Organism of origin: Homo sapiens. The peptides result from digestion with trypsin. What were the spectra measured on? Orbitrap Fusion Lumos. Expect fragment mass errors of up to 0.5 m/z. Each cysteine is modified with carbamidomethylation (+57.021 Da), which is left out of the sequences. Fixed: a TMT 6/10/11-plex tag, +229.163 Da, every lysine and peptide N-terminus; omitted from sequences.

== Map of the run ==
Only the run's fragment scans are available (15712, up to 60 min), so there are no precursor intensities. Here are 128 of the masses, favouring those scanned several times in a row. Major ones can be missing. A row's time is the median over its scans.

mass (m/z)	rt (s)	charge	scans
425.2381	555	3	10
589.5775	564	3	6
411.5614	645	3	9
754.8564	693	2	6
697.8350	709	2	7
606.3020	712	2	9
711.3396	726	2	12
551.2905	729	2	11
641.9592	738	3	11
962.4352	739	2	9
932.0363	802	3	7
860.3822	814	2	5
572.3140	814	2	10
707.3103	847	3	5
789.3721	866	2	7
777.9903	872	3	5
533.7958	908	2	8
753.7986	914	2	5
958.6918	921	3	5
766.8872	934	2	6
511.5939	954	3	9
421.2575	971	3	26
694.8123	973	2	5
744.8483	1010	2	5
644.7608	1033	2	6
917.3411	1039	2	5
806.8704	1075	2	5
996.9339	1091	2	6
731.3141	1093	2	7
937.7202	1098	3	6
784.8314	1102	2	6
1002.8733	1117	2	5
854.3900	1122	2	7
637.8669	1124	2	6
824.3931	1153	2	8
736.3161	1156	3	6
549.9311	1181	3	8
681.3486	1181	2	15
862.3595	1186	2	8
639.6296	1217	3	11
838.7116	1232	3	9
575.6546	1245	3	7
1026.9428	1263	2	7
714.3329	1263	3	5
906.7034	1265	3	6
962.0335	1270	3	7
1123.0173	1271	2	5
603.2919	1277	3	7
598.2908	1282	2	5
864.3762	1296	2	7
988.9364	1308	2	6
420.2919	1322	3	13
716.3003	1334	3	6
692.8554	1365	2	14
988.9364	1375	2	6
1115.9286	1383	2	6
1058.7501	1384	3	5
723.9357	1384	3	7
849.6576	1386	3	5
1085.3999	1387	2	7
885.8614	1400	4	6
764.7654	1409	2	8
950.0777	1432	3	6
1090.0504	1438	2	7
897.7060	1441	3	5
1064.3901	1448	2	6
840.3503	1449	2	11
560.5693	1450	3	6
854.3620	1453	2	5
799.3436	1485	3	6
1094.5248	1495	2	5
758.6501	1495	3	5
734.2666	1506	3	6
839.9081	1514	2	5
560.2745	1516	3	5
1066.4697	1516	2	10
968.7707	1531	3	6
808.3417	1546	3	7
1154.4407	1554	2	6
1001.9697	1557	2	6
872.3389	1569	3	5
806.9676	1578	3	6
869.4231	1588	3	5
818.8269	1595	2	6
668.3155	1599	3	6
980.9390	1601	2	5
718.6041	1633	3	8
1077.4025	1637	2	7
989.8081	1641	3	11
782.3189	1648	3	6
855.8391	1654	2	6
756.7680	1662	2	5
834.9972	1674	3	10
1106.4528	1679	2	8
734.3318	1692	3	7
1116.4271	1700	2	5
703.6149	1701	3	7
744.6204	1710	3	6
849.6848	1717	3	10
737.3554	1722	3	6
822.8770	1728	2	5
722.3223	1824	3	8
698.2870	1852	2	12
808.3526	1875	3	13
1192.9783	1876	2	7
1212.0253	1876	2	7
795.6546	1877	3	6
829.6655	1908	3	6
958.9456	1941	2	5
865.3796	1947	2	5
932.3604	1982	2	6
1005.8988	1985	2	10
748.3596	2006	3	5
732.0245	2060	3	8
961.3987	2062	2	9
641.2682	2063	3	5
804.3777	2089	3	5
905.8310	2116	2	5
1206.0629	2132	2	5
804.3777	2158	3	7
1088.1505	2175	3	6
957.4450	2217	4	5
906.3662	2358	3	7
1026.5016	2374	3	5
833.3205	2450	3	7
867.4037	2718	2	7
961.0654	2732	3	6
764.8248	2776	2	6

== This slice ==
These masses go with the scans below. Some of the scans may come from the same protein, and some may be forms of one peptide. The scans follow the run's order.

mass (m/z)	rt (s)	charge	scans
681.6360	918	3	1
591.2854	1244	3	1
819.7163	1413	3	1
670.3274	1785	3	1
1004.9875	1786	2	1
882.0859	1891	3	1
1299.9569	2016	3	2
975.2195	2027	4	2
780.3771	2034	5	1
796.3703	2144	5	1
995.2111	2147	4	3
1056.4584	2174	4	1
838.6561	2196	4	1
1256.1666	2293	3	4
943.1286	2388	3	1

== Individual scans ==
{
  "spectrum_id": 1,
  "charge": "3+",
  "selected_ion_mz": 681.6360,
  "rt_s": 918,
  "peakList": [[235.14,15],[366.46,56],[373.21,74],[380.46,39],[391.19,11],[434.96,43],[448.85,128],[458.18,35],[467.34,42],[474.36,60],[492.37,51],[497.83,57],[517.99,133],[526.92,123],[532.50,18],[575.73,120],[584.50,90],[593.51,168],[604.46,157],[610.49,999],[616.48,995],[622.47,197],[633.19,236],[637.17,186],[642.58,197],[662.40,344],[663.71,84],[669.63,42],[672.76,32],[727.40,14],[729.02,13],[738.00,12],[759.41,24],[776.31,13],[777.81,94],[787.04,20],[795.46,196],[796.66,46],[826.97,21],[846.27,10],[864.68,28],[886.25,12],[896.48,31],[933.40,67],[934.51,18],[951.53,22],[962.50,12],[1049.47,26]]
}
Annotation:
mz,ion
373.21,y3 +PTR
474.36,y4 +T
795.46,y7 +PSH
962.50,y8 +S(+79.97)
1049.47,y9 +S
642.58,y11^2+ +PH
497.83,b6^2+
951.53,y9-H3PO4
662.40,b4-H3PO4
759.41,b5-H3PO4
896.48,b6-H3PO4
448.85,b6-H3PO4^2+
492.37,b7-H3PO4^2+
575.73,b8-H3PO4^2+
826.97,b12-H2O^2+
593.51,b3 or y11-H3PO4^2+
796.66,y7 isotope
Peptide: SYIS(+79.97)PHSS(+79.97)PSHTPTR (prob. 85%)
Protein: Autophagy-related protein 2 homolog B (ATG2B, Q96BY7)

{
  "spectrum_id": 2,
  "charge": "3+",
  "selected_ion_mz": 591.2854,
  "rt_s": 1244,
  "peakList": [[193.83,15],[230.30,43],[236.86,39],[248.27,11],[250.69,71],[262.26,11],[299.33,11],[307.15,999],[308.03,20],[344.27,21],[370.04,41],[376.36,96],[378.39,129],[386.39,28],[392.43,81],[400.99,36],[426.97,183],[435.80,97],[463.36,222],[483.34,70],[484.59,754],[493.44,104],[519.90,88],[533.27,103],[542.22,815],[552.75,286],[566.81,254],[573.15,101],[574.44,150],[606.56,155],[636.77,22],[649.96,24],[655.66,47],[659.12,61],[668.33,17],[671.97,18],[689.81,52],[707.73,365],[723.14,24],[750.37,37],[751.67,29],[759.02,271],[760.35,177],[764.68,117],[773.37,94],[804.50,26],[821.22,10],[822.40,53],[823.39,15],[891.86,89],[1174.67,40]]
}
Annotation:
mz,ion
376.36,y1 +K
463.36,y2 +S
707.73,y4 +DE
822.40,y5 +D
636.77,y8^2+ +PWS(+79.97)
386.39,b1 +R
250.69,b2^2+ +N
392.43,b4^2+ +PW
533.27,b6^2+ +S(+79.97)D
655.66,b8^2+ +DE
574.44,y3-H2O
804.50,y5-H2O
1174.67,y8-H3PO4
483.34,b2-NH3
426.97,b5-H3PO4^2+
484.59,b6-H3PO4^2+
542.22,b7-H3PO4^2+
606.56,b8-H3PO4^2+
649.96,b9-H3PO4^2+
689.81,b9-H2O^2+
823.39,y5 isotope
Peptide: RNPWS(+79.97)DDESK (prob. 99%)
Protein: DNA topoisomerase 2-beta (TOP2B, Q02880)

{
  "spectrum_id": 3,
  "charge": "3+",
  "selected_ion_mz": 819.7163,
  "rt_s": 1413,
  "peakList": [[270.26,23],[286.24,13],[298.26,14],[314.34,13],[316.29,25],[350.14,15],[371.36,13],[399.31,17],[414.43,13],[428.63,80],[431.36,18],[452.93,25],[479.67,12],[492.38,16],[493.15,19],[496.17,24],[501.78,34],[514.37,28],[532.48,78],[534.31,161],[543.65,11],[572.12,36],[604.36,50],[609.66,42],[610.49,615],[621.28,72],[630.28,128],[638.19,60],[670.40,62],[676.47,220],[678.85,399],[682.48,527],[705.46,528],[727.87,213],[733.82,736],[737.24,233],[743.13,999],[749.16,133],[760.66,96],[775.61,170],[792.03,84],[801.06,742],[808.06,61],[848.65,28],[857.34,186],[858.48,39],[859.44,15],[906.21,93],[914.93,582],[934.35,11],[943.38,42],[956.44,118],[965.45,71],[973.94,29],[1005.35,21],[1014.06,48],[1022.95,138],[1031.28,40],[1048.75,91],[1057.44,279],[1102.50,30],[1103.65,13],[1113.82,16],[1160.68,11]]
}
Annotation: none
Peptide: unidentified

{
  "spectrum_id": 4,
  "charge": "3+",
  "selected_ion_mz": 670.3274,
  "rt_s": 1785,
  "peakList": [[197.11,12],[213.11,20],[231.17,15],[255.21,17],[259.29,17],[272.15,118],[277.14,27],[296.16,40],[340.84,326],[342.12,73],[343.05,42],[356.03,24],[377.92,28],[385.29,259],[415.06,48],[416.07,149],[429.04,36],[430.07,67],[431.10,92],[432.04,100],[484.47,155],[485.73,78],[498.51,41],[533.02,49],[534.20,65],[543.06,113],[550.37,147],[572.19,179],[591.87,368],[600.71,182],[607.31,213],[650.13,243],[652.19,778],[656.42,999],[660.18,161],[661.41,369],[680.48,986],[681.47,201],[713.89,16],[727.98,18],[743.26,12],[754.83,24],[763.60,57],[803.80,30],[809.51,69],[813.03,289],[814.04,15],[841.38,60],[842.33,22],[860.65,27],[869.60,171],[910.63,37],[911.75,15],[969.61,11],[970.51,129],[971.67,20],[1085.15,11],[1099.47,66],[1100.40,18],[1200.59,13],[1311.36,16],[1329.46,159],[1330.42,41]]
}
Annotation:
mz,ion
272.15,y2 +PR
385.29,y3 +I
484.47,y4 +V
680.48,y6 +PV
340.84,y6^2+
809.51,y7 +E
910.63,y8 +T
841.38,b5
970.51,b6 +E
1099.47,b7 +E
550.37,b7^2+
1200.59,b8 +T
600.71,b8^2+
1329.46,b9 +E
763.60,b11^2+ +PV
813.03,b12^2+ +V
869.60,b13^2+ +I
591.87,b8-H2O^2+
656.42,b9-H2O^2+
803.80,b12-H2O^2+
860.65,b13-H2O^2+
681.47,y6 isotope
842.33,b5 isotope
911.75,y8 isotope
971.67,b6 isotope
1100.40,b7 isotope
1330.42,b9 isotope
Peptide: SES(+79.97)DLEETEPVVIPR (prob. 75%) or S(+79.97)ESDLEETEPVVIPR (prob. 20%)
The doubt is over which residue is modified.
Protein: DNA topoisomerase 2-beta (TOP2B, Q02880)

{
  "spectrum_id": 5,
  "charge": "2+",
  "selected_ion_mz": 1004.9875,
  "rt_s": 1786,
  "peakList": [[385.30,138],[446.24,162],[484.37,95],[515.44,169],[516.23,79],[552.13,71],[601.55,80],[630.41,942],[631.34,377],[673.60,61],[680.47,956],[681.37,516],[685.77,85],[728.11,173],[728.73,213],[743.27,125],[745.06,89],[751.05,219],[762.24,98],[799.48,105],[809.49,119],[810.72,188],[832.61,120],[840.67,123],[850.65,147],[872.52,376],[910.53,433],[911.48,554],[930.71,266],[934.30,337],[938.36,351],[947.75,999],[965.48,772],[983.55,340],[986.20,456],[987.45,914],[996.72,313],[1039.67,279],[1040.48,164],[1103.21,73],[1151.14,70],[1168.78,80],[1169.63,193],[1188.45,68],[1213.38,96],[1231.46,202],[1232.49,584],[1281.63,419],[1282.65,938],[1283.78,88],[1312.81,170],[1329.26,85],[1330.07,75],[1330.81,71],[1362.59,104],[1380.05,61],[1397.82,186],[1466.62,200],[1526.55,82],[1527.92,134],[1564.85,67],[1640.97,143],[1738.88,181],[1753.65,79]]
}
Annotation:
mz,ion
385.30,y3 +IPR
484.37,y4 +V
680.47,y6 +PV
809.49,y7 +E
910.53,y8 +T
1039.67,y9 +E
1168.78,y10 +E
1281.63,y11 +L
446.24,b2 +SE
728.11,b4 +S(+79.97)D
515.44,b3-H3PO4
630.41,b4-H3PO4
743.27,b5-H3PO4
872.52,b6-H3PO4
1231.46,b9-H3PO4
631.34,b4-H3PO4 isotope
681.37,y6 isotope
1040.48,y9 isotope
Peptide: SES(+79.97)DLEETEPVVIPR (prob. 80%) or S(+79.97)ESDLEETEPVVIPR (prob. 20%)
The doubt is over which residue is modified.
Protein: DNA topoisomerase 2-beta (TOP2B, Q02880)

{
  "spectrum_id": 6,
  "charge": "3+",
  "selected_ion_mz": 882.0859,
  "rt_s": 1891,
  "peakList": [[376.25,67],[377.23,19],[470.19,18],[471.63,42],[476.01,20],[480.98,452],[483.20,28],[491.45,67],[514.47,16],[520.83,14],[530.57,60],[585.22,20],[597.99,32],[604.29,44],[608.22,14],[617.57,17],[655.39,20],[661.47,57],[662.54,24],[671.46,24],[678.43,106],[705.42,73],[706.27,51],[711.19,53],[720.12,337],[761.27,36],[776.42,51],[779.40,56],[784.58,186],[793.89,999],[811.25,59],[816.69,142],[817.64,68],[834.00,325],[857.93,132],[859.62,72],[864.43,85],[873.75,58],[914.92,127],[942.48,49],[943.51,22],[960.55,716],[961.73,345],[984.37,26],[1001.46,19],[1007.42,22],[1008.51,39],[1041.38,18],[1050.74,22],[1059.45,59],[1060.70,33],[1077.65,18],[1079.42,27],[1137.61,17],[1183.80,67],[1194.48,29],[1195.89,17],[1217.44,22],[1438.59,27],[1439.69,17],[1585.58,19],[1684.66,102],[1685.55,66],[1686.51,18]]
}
Annotation:
mz,ion
376.25,y1 +K
491.45,y2 +D
661.47,y4 +GL
776.42,y5 +D
960.55,y7 +PS
480.98,y7^2+
1059.45,y8 +V
530.57,y8^2+
678.43,b4
779.40,b5 +T
1008.51,b7 +ND
1194.48,b9 +GE
655.39,b10^2+ +D
1438.59,b11 +E
720.12,b11^2+
1684.66,b13 +FV
942.48,y7-H2O
784.58,b12-H2O^2+
834.00,b13-H2O^2+
377.23,y1 isotope
662.54,y4 isotope
961.73,y7 isotope
1439.69,b11 isotope
1685.55,b13 isotope
Peptide: AS(+79.97)PITNDGEDEFVPSDGLDK (prob. 98%)
Protein: DNA topoisomerase 2-beta (TOP2B, Q02880)

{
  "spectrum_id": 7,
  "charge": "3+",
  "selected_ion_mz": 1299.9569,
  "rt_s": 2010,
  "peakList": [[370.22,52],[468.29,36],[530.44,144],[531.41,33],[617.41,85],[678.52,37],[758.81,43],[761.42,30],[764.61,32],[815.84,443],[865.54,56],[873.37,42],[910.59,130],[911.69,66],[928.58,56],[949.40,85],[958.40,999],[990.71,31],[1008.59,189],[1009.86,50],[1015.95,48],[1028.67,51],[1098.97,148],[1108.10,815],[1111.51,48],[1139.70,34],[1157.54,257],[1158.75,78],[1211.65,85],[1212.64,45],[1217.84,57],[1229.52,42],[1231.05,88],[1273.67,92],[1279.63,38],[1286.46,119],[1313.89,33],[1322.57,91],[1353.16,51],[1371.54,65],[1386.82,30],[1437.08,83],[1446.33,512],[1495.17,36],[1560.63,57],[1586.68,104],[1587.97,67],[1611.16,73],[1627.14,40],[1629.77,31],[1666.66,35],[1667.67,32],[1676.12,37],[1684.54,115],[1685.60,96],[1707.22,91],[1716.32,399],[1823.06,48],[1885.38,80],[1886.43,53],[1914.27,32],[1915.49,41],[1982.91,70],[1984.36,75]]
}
Relative to scan 6, the neutral mass is about 1253.61 Da heavier. The peaks in common include scan 6's b4 and b7. Moved by the same mass: that scan's y1 to 1629.77 (y10 here).
Annotation:
mz,ion
530.44,y3 +PGK
617.41,y4 +S
764.61,y5 +F
865.54,y6 +T
1157.54,y8 +EY
1629.77,y10 +KD
815.84,y10^2+
1231.05,y18^2+
1716.32,y27^2+
468.29,b2 +AS(+79.97)
678.52,b4 +PI
1008.59,b7 +TND
1313.89,b20^2+
1139.70,y8-H2O
1286.46,y19-H2O^2+
370.22,b2-H3PO4
761.42,b5-H2O
910.59,b7-H3PO4
1211.65,b10-H3PO4
1586.68,b13-H3PO4
1666.66,b13-H2O
1322.57,b21-H3PO4^2+
1386.82,b22-H3PO4^2+
958.40,y13^2+ or y22-H2O^3+
1098.97,y16-H2O^2+ or y16-NH3^2+
1437.08,y22-H2O^2+ or y22-NH3^2+
1707.22,y27-H2O^2+ or y27-NH3^2+
531.41,y3 isotope
911.69,b7-H3PO4 isotope
1212.64,b10-H3PO4 isotope
1667.67,b13-H2O isotope
Peptide: AS(+79.97)PITNDGEDEFVPSDGLDKDEYTFSPGK (prob. 98%)
Protein: DNA topoisomerase 2-beta (TOP2B, Q02880)

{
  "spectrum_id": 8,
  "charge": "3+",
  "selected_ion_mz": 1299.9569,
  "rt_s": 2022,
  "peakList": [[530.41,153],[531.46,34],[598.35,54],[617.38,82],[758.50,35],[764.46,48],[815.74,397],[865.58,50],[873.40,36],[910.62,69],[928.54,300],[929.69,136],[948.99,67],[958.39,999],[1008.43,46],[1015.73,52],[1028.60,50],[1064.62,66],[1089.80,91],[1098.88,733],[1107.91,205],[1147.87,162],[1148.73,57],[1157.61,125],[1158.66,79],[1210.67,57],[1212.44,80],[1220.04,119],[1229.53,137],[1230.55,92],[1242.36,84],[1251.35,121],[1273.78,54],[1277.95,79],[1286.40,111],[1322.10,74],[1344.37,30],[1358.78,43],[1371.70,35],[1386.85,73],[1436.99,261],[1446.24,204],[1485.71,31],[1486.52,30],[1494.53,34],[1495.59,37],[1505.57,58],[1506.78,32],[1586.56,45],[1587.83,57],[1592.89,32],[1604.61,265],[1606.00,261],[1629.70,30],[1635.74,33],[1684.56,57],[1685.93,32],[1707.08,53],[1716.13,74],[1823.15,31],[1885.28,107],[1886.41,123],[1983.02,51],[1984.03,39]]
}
The same precursor as scan 7 and at about the same time. A modification may sit on another residue here, which would move the fragments between the two sites. Recurring here: scan 7's y3, y4, y5, y6, y8 and y10^2+.
Annotation:
mz,ion
530.41,y3 +PGK
617.38,y4 +S
764.46,y5 +F
865.58,y6 +T
1028.60,y7 +Y
1157.61,y8 +E
815.74,y10^2+ +KD
1015.73,y14^2+
1147.87,y16^2+ +PS(+79.97)
1485.71,y22^2+
598.35,b4
928.54,b7 +TND
1229.53,b10 +GED
1358.78,b11 +E
1505.57,b12 +F
1286.40,y19-H3PO4^2+
1436.99,y22-H3PO4^2+
1587.83,b13-NH3
1322.10,b21-H3PO4^2+
1386.85,b22-H3PO4^2+
1635.74,b26-H3PO4^2+
958.39,y22-H3PO4^3+ or y13^2+
1098.88,y15^2+ or y16-H3PO4^2+
531.46,y3 isotope
929.69,b7 isotope
1158.66,y8 isotope
1230.55,b10 isotope
Peptide: ASPITNDGEDEFVPS(+79.97)DGLDKDEYTFSPGK (prob. 99%)
Protein: DNA topoisomerase 2-beta (TOP2B, Q02880)

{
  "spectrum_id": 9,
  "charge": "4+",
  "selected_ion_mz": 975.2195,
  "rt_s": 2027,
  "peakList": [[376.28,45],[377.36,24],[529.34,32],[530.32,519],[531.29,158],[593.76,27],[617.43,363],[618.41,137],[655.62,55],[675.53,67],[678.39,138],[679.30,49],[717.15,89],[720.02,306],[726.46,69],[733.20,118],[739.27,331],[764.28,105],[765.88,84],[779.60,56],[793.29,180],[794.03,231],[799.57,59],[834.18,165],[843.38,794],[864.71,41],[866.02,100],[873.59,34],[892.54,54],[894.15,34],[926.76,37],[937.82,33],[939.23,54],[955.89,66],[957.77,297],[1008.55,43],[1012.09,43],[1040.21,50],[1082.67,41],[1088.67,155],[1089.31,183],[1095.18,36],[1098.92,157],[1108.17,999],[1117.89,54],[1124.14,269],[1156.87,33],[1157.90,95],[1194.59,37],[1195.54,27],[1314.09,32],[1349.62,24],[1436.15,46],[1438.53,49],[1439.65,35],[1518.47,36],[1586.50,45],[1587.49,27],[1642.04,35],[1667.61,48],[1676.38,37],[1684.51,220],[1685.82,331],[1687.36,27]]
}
Same neutral mass as scan 7, in a different charge state and at about the same time. The peaks in common include scan 7's b4, b7, y3, y4 and y5.
Annotation:
mz,ion
376.28,y1 +K
530.32,y3 +PG
617.43,y4 +S
764.28,y5 +F
678.39,b4
1008.55,b7 +TND
1194.59,b9 +GE
1438.53,b11 +DE
720.02,b11^2+
793.29,b12^2+ +F
765.88,y17-H2O^3+
1012.09,b17-H2O^2+
1098.92,y16-H2O^2+ or y16-NH3^2+
531.29,y3 isotope
618.41,y4 isotope
679.30,b4 isotope
1195.54,b9 isotope
1439.65,b11 isotope
Peptide: AS(+79.97)PITNDGEDEFVPSDGLDKDEYTFSPGK (prob. 95%)
Protein: DNA topoisomerase 2-beta (TOP2B, Q02880)

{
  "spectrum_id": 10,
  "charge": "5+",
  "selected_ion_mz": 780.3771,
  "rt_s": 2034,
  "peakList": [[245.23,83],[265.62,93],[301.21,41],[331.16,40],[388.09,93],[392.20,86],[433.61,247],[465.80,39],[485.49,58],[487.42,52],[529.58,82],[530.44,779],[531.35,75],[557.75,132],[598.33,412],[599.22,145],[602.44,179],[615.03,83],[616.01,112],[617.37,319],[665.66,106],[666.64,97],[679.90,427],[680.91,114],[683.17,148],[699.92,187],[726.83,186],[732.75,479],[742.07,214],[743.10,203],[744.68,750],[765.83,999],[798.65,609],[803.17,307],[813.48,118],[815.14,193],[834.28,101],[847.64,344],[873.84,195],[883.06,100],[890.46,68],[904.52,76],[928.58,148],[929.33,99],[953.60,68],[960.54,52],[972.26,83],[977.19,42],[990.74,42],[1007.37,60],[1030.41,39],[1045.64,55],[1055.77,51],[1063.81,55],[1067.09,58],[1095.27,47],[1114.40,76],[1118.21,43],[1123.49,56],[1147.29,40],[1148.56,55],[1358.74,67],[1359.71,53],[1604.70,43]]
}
Same neutral mass as scan 8, at another charge and at about the same time. Recurring here: that scan's b4, b7, b11, y3 and y4.
Annotation:
mz,ion
530.44,y3 +PGK
265.62,y3^2+
617.37,y4 +S
765.83,y16^3+
798.65,y17^3+ +V
847.64,y18^3+ +F
301.21,b1 +A
388.09,b2 +S
485.49,b3 +P
598.33,b4 +I
813.48,b6 +TN
928.58,b7 +D
1358.74,b11
679.90,b11^2+
1604.70,b13 +FV
803.17,b13^2+
1148.56,y17-H3PO4^2+
972.26,b17-H3PO4^2+
433.61,y6^2+ or y2
531.35,y3 isotope
599.22,b4 isotope
1359.71,b11 isotope
Peptide: ASPITNDGEDEFVPS(+79.97)DGLDKDEYTFSPGK (prob. 65%) or ASPITNDGEDEFVPSDGLDKDEYTFS(+79.97)PGK (prob. 15%) or ASPITNDGEDEFVPSDGLDKDEYT(+79.97)FSPGK (prob. 15%)
The doubt is over which residue is modified.
Protein: DNA topoisomerase 2-beta (TOP2B, Q02880)

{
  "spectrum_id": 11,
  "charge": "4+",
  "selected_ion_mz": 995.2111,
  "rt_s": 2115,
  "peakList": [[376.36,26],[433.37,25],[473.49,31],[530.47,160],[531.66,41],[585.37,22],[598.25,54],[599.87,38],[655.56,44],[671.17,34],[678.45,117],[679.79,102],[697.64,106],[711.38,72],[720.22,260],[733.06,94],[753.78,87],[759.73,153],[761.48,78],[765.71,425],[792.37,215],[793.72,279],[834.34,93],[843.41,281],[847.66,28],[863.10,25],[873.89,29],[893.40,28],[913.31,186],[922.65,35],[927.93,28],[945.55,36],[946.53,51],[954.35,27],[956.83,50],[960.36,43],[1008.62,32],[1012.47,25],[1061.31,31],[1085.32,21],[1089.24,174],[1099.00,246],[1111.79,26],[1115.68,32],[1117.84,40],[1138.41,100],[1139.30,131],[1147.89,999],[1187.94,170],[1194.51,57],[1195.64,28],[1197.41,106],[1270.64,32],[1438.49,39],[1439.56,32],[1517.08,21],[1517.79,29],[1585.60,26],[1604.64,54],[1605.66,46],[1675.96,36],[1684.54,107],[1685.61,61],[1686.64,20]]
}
Relative to scan 9, the neutral mass is about 79.97 Da heavier. The peaks in common include scan 9's b4, b7, b9, b11, b11^2+, b12^2+, y1 and y3. Shifted by that mass: scan 9's y4 to 697.64.
Annotation:
mz,ion
376.36,y1 +K
433.37,y2 +G
530.47,y3 +P
697.64,y4 +S(+79.97)
945.55,y6 +TF
473.49,y6^2+
913.31,y11^2+
1147.89,y16^2+
765.71,y16^3+
1197.41,y17^2+ +V
1270.64,y18^2+ +F
678.45,b4
893.40,b6 +TN
1008.62,b7 +D
1194.51,b9 +GE
1438.49,b11 +DE
720.22,b11^2+
1585.60,b12 +F
793.72,b12^2+
759.73,y16-H2O^3+
761.48,b5-H2O
1675.96,b26-H3PO4^2+
733.06,y16-H3PO4^3+ or y15^3+
1099.00,y15^2+ or y16-H3PO4^2+
531.66,y3 isotope
1195.64,b9 isotope
1439.56,b11 isotope
Peptide: AS(+79.97)PITNDGEDEFVPSDGLDKDEYTFS(+79.97)PGK (prob. 90%) or ASPIT(+79.97)NDGEDEFVPSDGLDKDEYTFS(+79.97)PGK (prob. 5%)
The doubt is over which residue is modified.
Protein: DNA topoisomerase 2-beta (TOP2B, Q02880)

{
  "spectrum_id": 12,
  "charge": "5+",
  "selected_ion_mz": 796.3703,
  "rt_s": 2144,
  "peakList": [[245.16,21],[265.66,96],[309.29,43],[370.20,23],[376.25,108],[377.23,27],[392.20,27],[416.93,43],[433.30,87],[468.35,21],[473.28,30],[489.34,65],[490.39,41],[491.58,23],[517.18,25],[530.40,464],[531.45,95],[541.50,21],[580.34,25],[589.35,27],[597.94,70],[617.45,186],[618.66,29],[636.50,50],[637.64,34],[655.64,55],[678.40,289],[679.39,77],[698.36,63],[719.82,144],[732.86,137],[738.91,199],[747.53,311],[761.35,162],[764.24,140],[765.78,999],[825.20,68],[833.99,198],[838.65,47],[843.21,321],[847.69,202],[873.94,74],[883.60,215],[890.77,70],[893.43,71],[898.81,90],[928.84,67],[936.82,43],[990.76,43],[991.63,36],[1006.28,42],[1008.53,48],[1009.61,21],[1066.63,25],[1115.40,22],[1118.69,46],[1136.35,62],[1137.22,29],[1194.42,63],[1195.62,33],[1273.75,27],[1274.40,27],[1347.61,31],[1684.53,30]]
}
The same neutral mass as scan 11, in a different charge state and at about the same time. A modification may sit on another residue here, which would move the fragments between the two sites. Shared peaks include that scan's b6, b7, b9, b11^2+, y1, y2, y3 and y6^2+.
Annotation:
mz,ion
376.25,y1 +K
433.30,y2 +G
530.40,y3 +P
265.66,y3^2+
617.45,y4 +S
309.29,y4^2+
473.28,y6^2+ +T(+79.97)F
847.69,y18^3+
468.35,b2 +AS(+79.97)
678.40,b4 +PI
893.43,b6 +TN
1008.53,b7 +D
1194.42,b9 +GE
719.82,b11^2+ +DE
843.21,b13^2+ +FV
370.20,b2-H3PO4
580.34,b4-H3PO4
761.35,b5-H2O
732.86,y16-H3PO4^3+ or y15^3+
765.78,y16^3+ or y17-H3PO4^3+
377.23,y1 isotope
531.45,y3 isotope
679.39,b4 isotope
1009.61,b7 isotope
Peptide: AS(+79.97)PITNDGEDEFVPSDGLDKDEYT(+79.97)FSPGK (prob. 50%) or AS(+79.97)PITNDGEDEFVPS(+79.97)DGLDKDEYTFSPGK (prob. 25%) or AS(+79.97)PITNDGEDEFVPSDGLDKDEY(+79.97)TFSPGK (prob. 15%)
The doubt is over which residue is modified.
Protein: DNA topoisomerase 2-beta (TOP2B, Q02880)

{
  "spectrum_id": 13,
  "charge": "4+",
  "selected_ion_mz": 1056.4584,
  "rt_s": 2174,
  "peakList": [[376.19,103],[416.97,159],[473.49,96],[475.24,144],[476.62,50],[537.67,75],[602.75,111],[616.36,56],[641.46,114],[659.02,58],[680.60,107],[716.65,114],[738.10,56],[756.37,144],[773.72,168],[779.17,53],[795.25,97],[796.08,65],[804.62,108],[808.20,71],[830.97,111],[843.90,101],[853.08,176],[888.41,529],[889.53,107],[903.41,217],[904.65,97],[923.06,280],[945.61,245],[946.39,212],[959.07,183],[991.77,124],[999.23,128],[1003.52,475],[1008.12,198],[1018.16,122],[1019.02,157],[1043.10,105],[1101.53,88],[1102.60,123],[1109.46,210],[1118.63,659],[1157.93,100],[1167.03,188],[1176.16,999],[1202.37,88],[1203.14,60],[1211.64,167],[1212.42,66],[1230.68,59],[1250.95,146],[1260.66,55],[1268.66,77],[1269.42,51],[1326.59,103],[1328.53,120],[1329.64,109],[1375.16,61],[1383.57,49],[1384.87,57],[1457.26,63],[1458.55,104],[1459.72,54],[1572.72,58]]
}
Annotation:
mz,ion
376.19,y1 +K
475.24,y2 +V
416.97,y3^2+ +K
945.61,y4 +L
473.49,y4^2+
659.02,y7^2+ +LEE
716.65,y8^2+ +D
773.72,y9^2+ +N
1268.66,y18^2+
1326.59,y19^2+ +D
1383.57,y20^2+ +D
923.06,y20^3+
641.46,b3 +YTF
756.37,b4 +D
903.41,b5 +F
1328.53,b8 +S(+79.97)EE
1572.72,b10 +ED
1003.52,b15-H3PO4^2+
888.41,y11^2+ or b13-H3PO4^2+
1329.64,b8 isotope
Peptide: YTFDFS(+79.97)EEEDDDADDDDDDNNDLEELKVK (prob. 98%)
Protein: DNA topoisomerase 2-beta (TOP2B, Q02880)

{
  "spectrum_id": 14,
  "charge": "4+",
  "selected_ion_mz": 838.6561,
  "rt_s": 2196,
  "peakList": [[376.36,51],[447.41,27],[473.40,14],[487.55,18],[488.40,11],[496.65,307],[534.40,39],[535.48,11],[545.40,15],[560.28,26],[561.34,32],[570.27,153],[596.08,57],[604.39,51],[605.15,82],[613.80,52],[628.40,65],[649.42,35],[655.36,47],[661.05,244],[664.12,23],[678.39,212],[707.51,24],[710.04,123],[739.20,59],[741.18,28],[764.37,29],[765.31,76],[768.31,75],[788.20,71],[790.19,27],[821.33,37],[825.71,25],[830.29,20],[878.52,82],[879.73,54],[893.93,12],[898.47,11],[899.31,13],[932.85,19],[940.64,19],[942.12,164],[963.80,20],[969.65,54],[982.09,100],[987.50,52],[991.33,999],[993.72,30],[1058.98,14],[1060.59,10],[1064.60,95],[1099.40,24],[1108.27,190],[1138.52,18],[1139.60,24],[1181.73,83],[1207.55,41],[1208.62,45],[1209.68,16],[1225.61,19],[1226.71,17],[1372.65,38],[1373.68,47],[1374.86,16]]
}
Annotation:
mz,ion
376.36,y1 +K
447.41,y2 +A
534.40,y3 +S
649.42,y4 +D
942.12,y12^2+
661.05,y13^3+ +P
560.28,b3 +SQD
707.51,b4 +F
878.52,b6 +GN
991.33,b7 +L
496.65,b7^2+
570.27,b8^2+ +F
1372.65,b10 +SF
1208.62,b9-NH3
535.48,y3 isotope
1209.68,b9-NH3 isotope
Peptide: SQDFGNLFSFPSYSQKS(+79.97)EDDSAK (prob. 65%) or SQDFGNLFSFPSYS(+79.97)QKSEDDSAK (prob. 20%) or SQDFGNLFSFPSY(+79.97)SQKSEDDSAK (prob. 5%)
The doubt is over which residue is modified.
Protein: DNA topoisomerase 2-beta (TOP2B, Q02880)

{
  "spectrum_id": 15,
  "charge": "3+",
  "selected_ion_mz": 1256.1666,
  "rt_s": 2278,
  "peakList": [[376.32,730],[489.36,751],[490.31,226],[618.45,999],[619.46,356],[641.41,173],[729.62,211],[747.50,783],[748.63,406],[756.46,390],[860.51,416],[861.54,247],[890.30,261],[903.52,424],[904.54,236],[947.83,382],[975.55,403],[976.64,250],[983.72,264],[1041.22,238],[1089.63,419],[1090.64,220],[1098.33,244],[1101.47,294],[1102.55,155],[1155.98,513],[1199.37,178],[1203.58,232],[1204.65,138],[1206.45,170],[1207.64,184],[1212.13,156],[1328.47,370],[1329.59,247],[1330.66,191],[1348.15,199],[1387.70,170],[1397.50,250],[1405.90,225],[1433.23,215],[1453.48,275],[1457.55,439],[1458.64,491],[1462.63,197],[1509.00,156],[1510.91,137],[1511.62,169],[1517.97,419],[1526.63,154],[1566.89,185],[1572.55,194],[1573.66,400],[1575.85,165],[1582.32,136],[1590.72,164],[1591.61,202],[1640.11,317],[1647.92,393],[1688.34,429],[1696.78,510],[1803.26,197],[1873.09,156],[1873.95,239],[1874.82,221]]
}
Compared with scan 13, the neutral mass is about 456.33 Da lighter. The peaks in common include that scan's b3, b4, b5, b8, b10 and y1. Moved by the same mass, divided by the ion's charge: scan 13's y4 to 489.36 (y2 here), y19^2+ to 1098.33 (y17^2+ here).
Annotation:
mz,ion
376.32,y1 +K
489.36,y2 +L
618.45,y3 +E
747.50,y4 +E
860.51,y5 +L
975.55,y6 +D
1089.63,y7 +N
1203.58,y8 +N
890.30,y13^2+
947.83,y14^2+ +D
1098.33,y17^2+ +DDA
641.41,b3 +YTF
756.46,b4 +D
903.52,b5 +F
1199.37,b7 +S(+79.97)E
1328.47,b8 +E
1457.55,b9 +E
1572.55,b10 +D
1510.91,b23^2+
1387.70,b21-H2O^2+
1590.72,b25-H3PO4^2+
490.31,y2 isotope
619.46,y3 isotope
748.63,y4 isotope
861.54,y5 isotope
904.54,b5 isotope
976.64,y6 isotope
1090.64,y7 isotope
1204.65,y8 isotope
1329.59,b8 isotope
1458.64,b9 isotope
Peptide: YTFDFS(+79.97)EEEDDDADDDDDDNNDLEELK (prob. 90%) or Y(+79.97)TFDFSEEEDDDADDDDDDNNDLEELK (prob. 10%)
The doubt is over which residue is modified.
Protein: DNA topoisomerase 2-beta (TOP2B, Q02880)

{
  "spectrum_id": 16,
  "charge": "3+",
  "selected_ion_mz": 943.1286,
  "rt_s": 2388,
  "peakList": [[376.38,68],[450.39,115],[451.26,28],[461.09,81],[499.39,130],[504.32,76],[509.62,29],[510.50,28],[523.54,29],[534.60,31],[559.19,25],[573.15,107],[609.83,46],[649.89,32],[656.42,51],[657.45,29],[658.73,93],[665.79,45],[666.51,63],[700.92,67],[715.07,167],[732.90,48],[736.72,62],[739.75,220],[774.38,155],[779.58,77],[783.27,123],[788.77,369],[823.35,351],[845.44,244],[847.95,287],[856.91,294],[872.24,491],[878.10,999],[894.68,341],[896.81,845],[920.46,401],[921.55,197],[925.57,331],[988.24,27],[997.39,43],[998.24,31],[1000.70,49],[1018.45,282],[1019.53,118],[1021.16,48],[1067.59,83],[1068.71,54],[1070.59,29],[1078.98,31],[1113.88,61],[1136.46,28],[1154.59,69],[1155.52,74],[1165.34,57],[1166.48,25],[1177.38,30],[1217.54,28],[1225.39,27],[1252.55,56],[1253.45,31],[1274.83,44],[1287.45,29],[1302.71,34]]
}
Annotation:
mz,ion
376.38,y1 +K
504.32,y2 +Q
1018.45,y6
1252.55,y8 +SF
499.39,b4^2+
658.73,b7^2+ +FGN
715.07,b8^2+ +L
788.77,b9^2+ +F
1078.98,b14^2+
920.46,y6-H3PO4
1067.59,y7-H3PO4
1154.59,y8-H3PO4
656.42,b2-H3PO4
450.39,b4-H3PO4^2+
665.79,b8-H3PO4^2+
739.75,b9-H3PO4^2+
783.27,b10-H3PO4^2+
856.91,b11-H3PO4^2+
1113.88,b15-H3PO4^2+
461.09,y6-H3PO4^2+ or y5^2+
573.15,b5^2+ or y3-H3PO4
896.81,b11-H2O^2+ or b11-NH3^2+
657.45,b2-H3PO4 isotope
1019.53,y6 isotope
1068.71,y7-H3PO4 isotope
1253.45,y8 isotope
Peptide: KS(+79.97)QDFGNLFSFPSYS(+79.97)QK (prob. 90%) or KS(+79.97)QDFGNLFSFPS(+79.97)YSQK (prob. 10%)
The doubt is over which residue is modified.
Protein: DNA topoisomerase 2-beta (TOP2B, Q02880)

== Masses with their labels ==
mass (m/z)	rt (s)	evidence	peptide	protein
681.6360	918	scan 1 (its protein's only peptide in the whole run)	SYIS(+79.97)PHSS(+79.97)PSHTPTR	ATG2B (rests on one peptide)
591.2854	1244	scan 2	RNPWS(+79.97)DDESK	TOP2B
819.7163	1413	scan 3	not assigned	-
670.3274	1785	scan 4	SES(+79.97)DLEETEPVVIPR (site uncertain)	TOP2B
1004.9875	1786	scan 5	SES(+79.97)DLEETEPVVIPR (site uncertain)	TOP2B
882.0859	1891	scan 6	AS(+79.97)PITNDGEDEFVPSDGLDK	TOP2B
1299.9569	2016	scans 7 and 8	ASPITNDGEDEFVPS(+79.97)DGLDKDEYTFSPGK	TOP2B
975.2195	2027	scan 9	AS(+79.97)PITNDGEDEFVPSDGLDKDEYTFSPGK	TOP2B
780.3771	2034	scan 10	ASPITNDGEDEFVPS(+79.97)DGLDKDEYTFSPGK (site uncertain)	TOP2B
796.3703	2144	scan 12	AS(+79.97)PITNDGEDEFVPSDGLDKDEYT(+79.97)FSPGK (site uncertain)	TOP2B
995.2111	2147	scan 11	AS(+79.97)PITNDGEDEFVPSDGLDKDEYTFS(+79.97)PGK (site uncertain)	TOP2B
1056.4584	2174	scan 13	YTFDFS(+79.97)EEEDDDADDDDDDNNDLEELKVK	TOP2B
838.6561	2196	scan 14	SQDFGNLFSFPSYSQKS(+79.97)EDDSAK (site uncertain)	TOP2B
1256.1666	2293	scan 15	YTFDFS(+79.97)EEEDDDADDDDDDNNDLEELK (site uncertain)	TOP2B
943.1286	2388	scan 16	KS(+79.97)QDFGNLFSFPSYS(+79.97)QK (site uncertain)	TOP2B

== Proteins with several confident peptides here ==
- Scans 2, 4, 5, 6, 7, 8, 9, 10, 11, 12, 13, 14, 15 and 16: 8 peptides of DNA topoisomerase 2-beta (TOP2B, Q02880). These scans cover residues 1332-1356, 1370-1427 and 1440-1463 of its 1626 residues.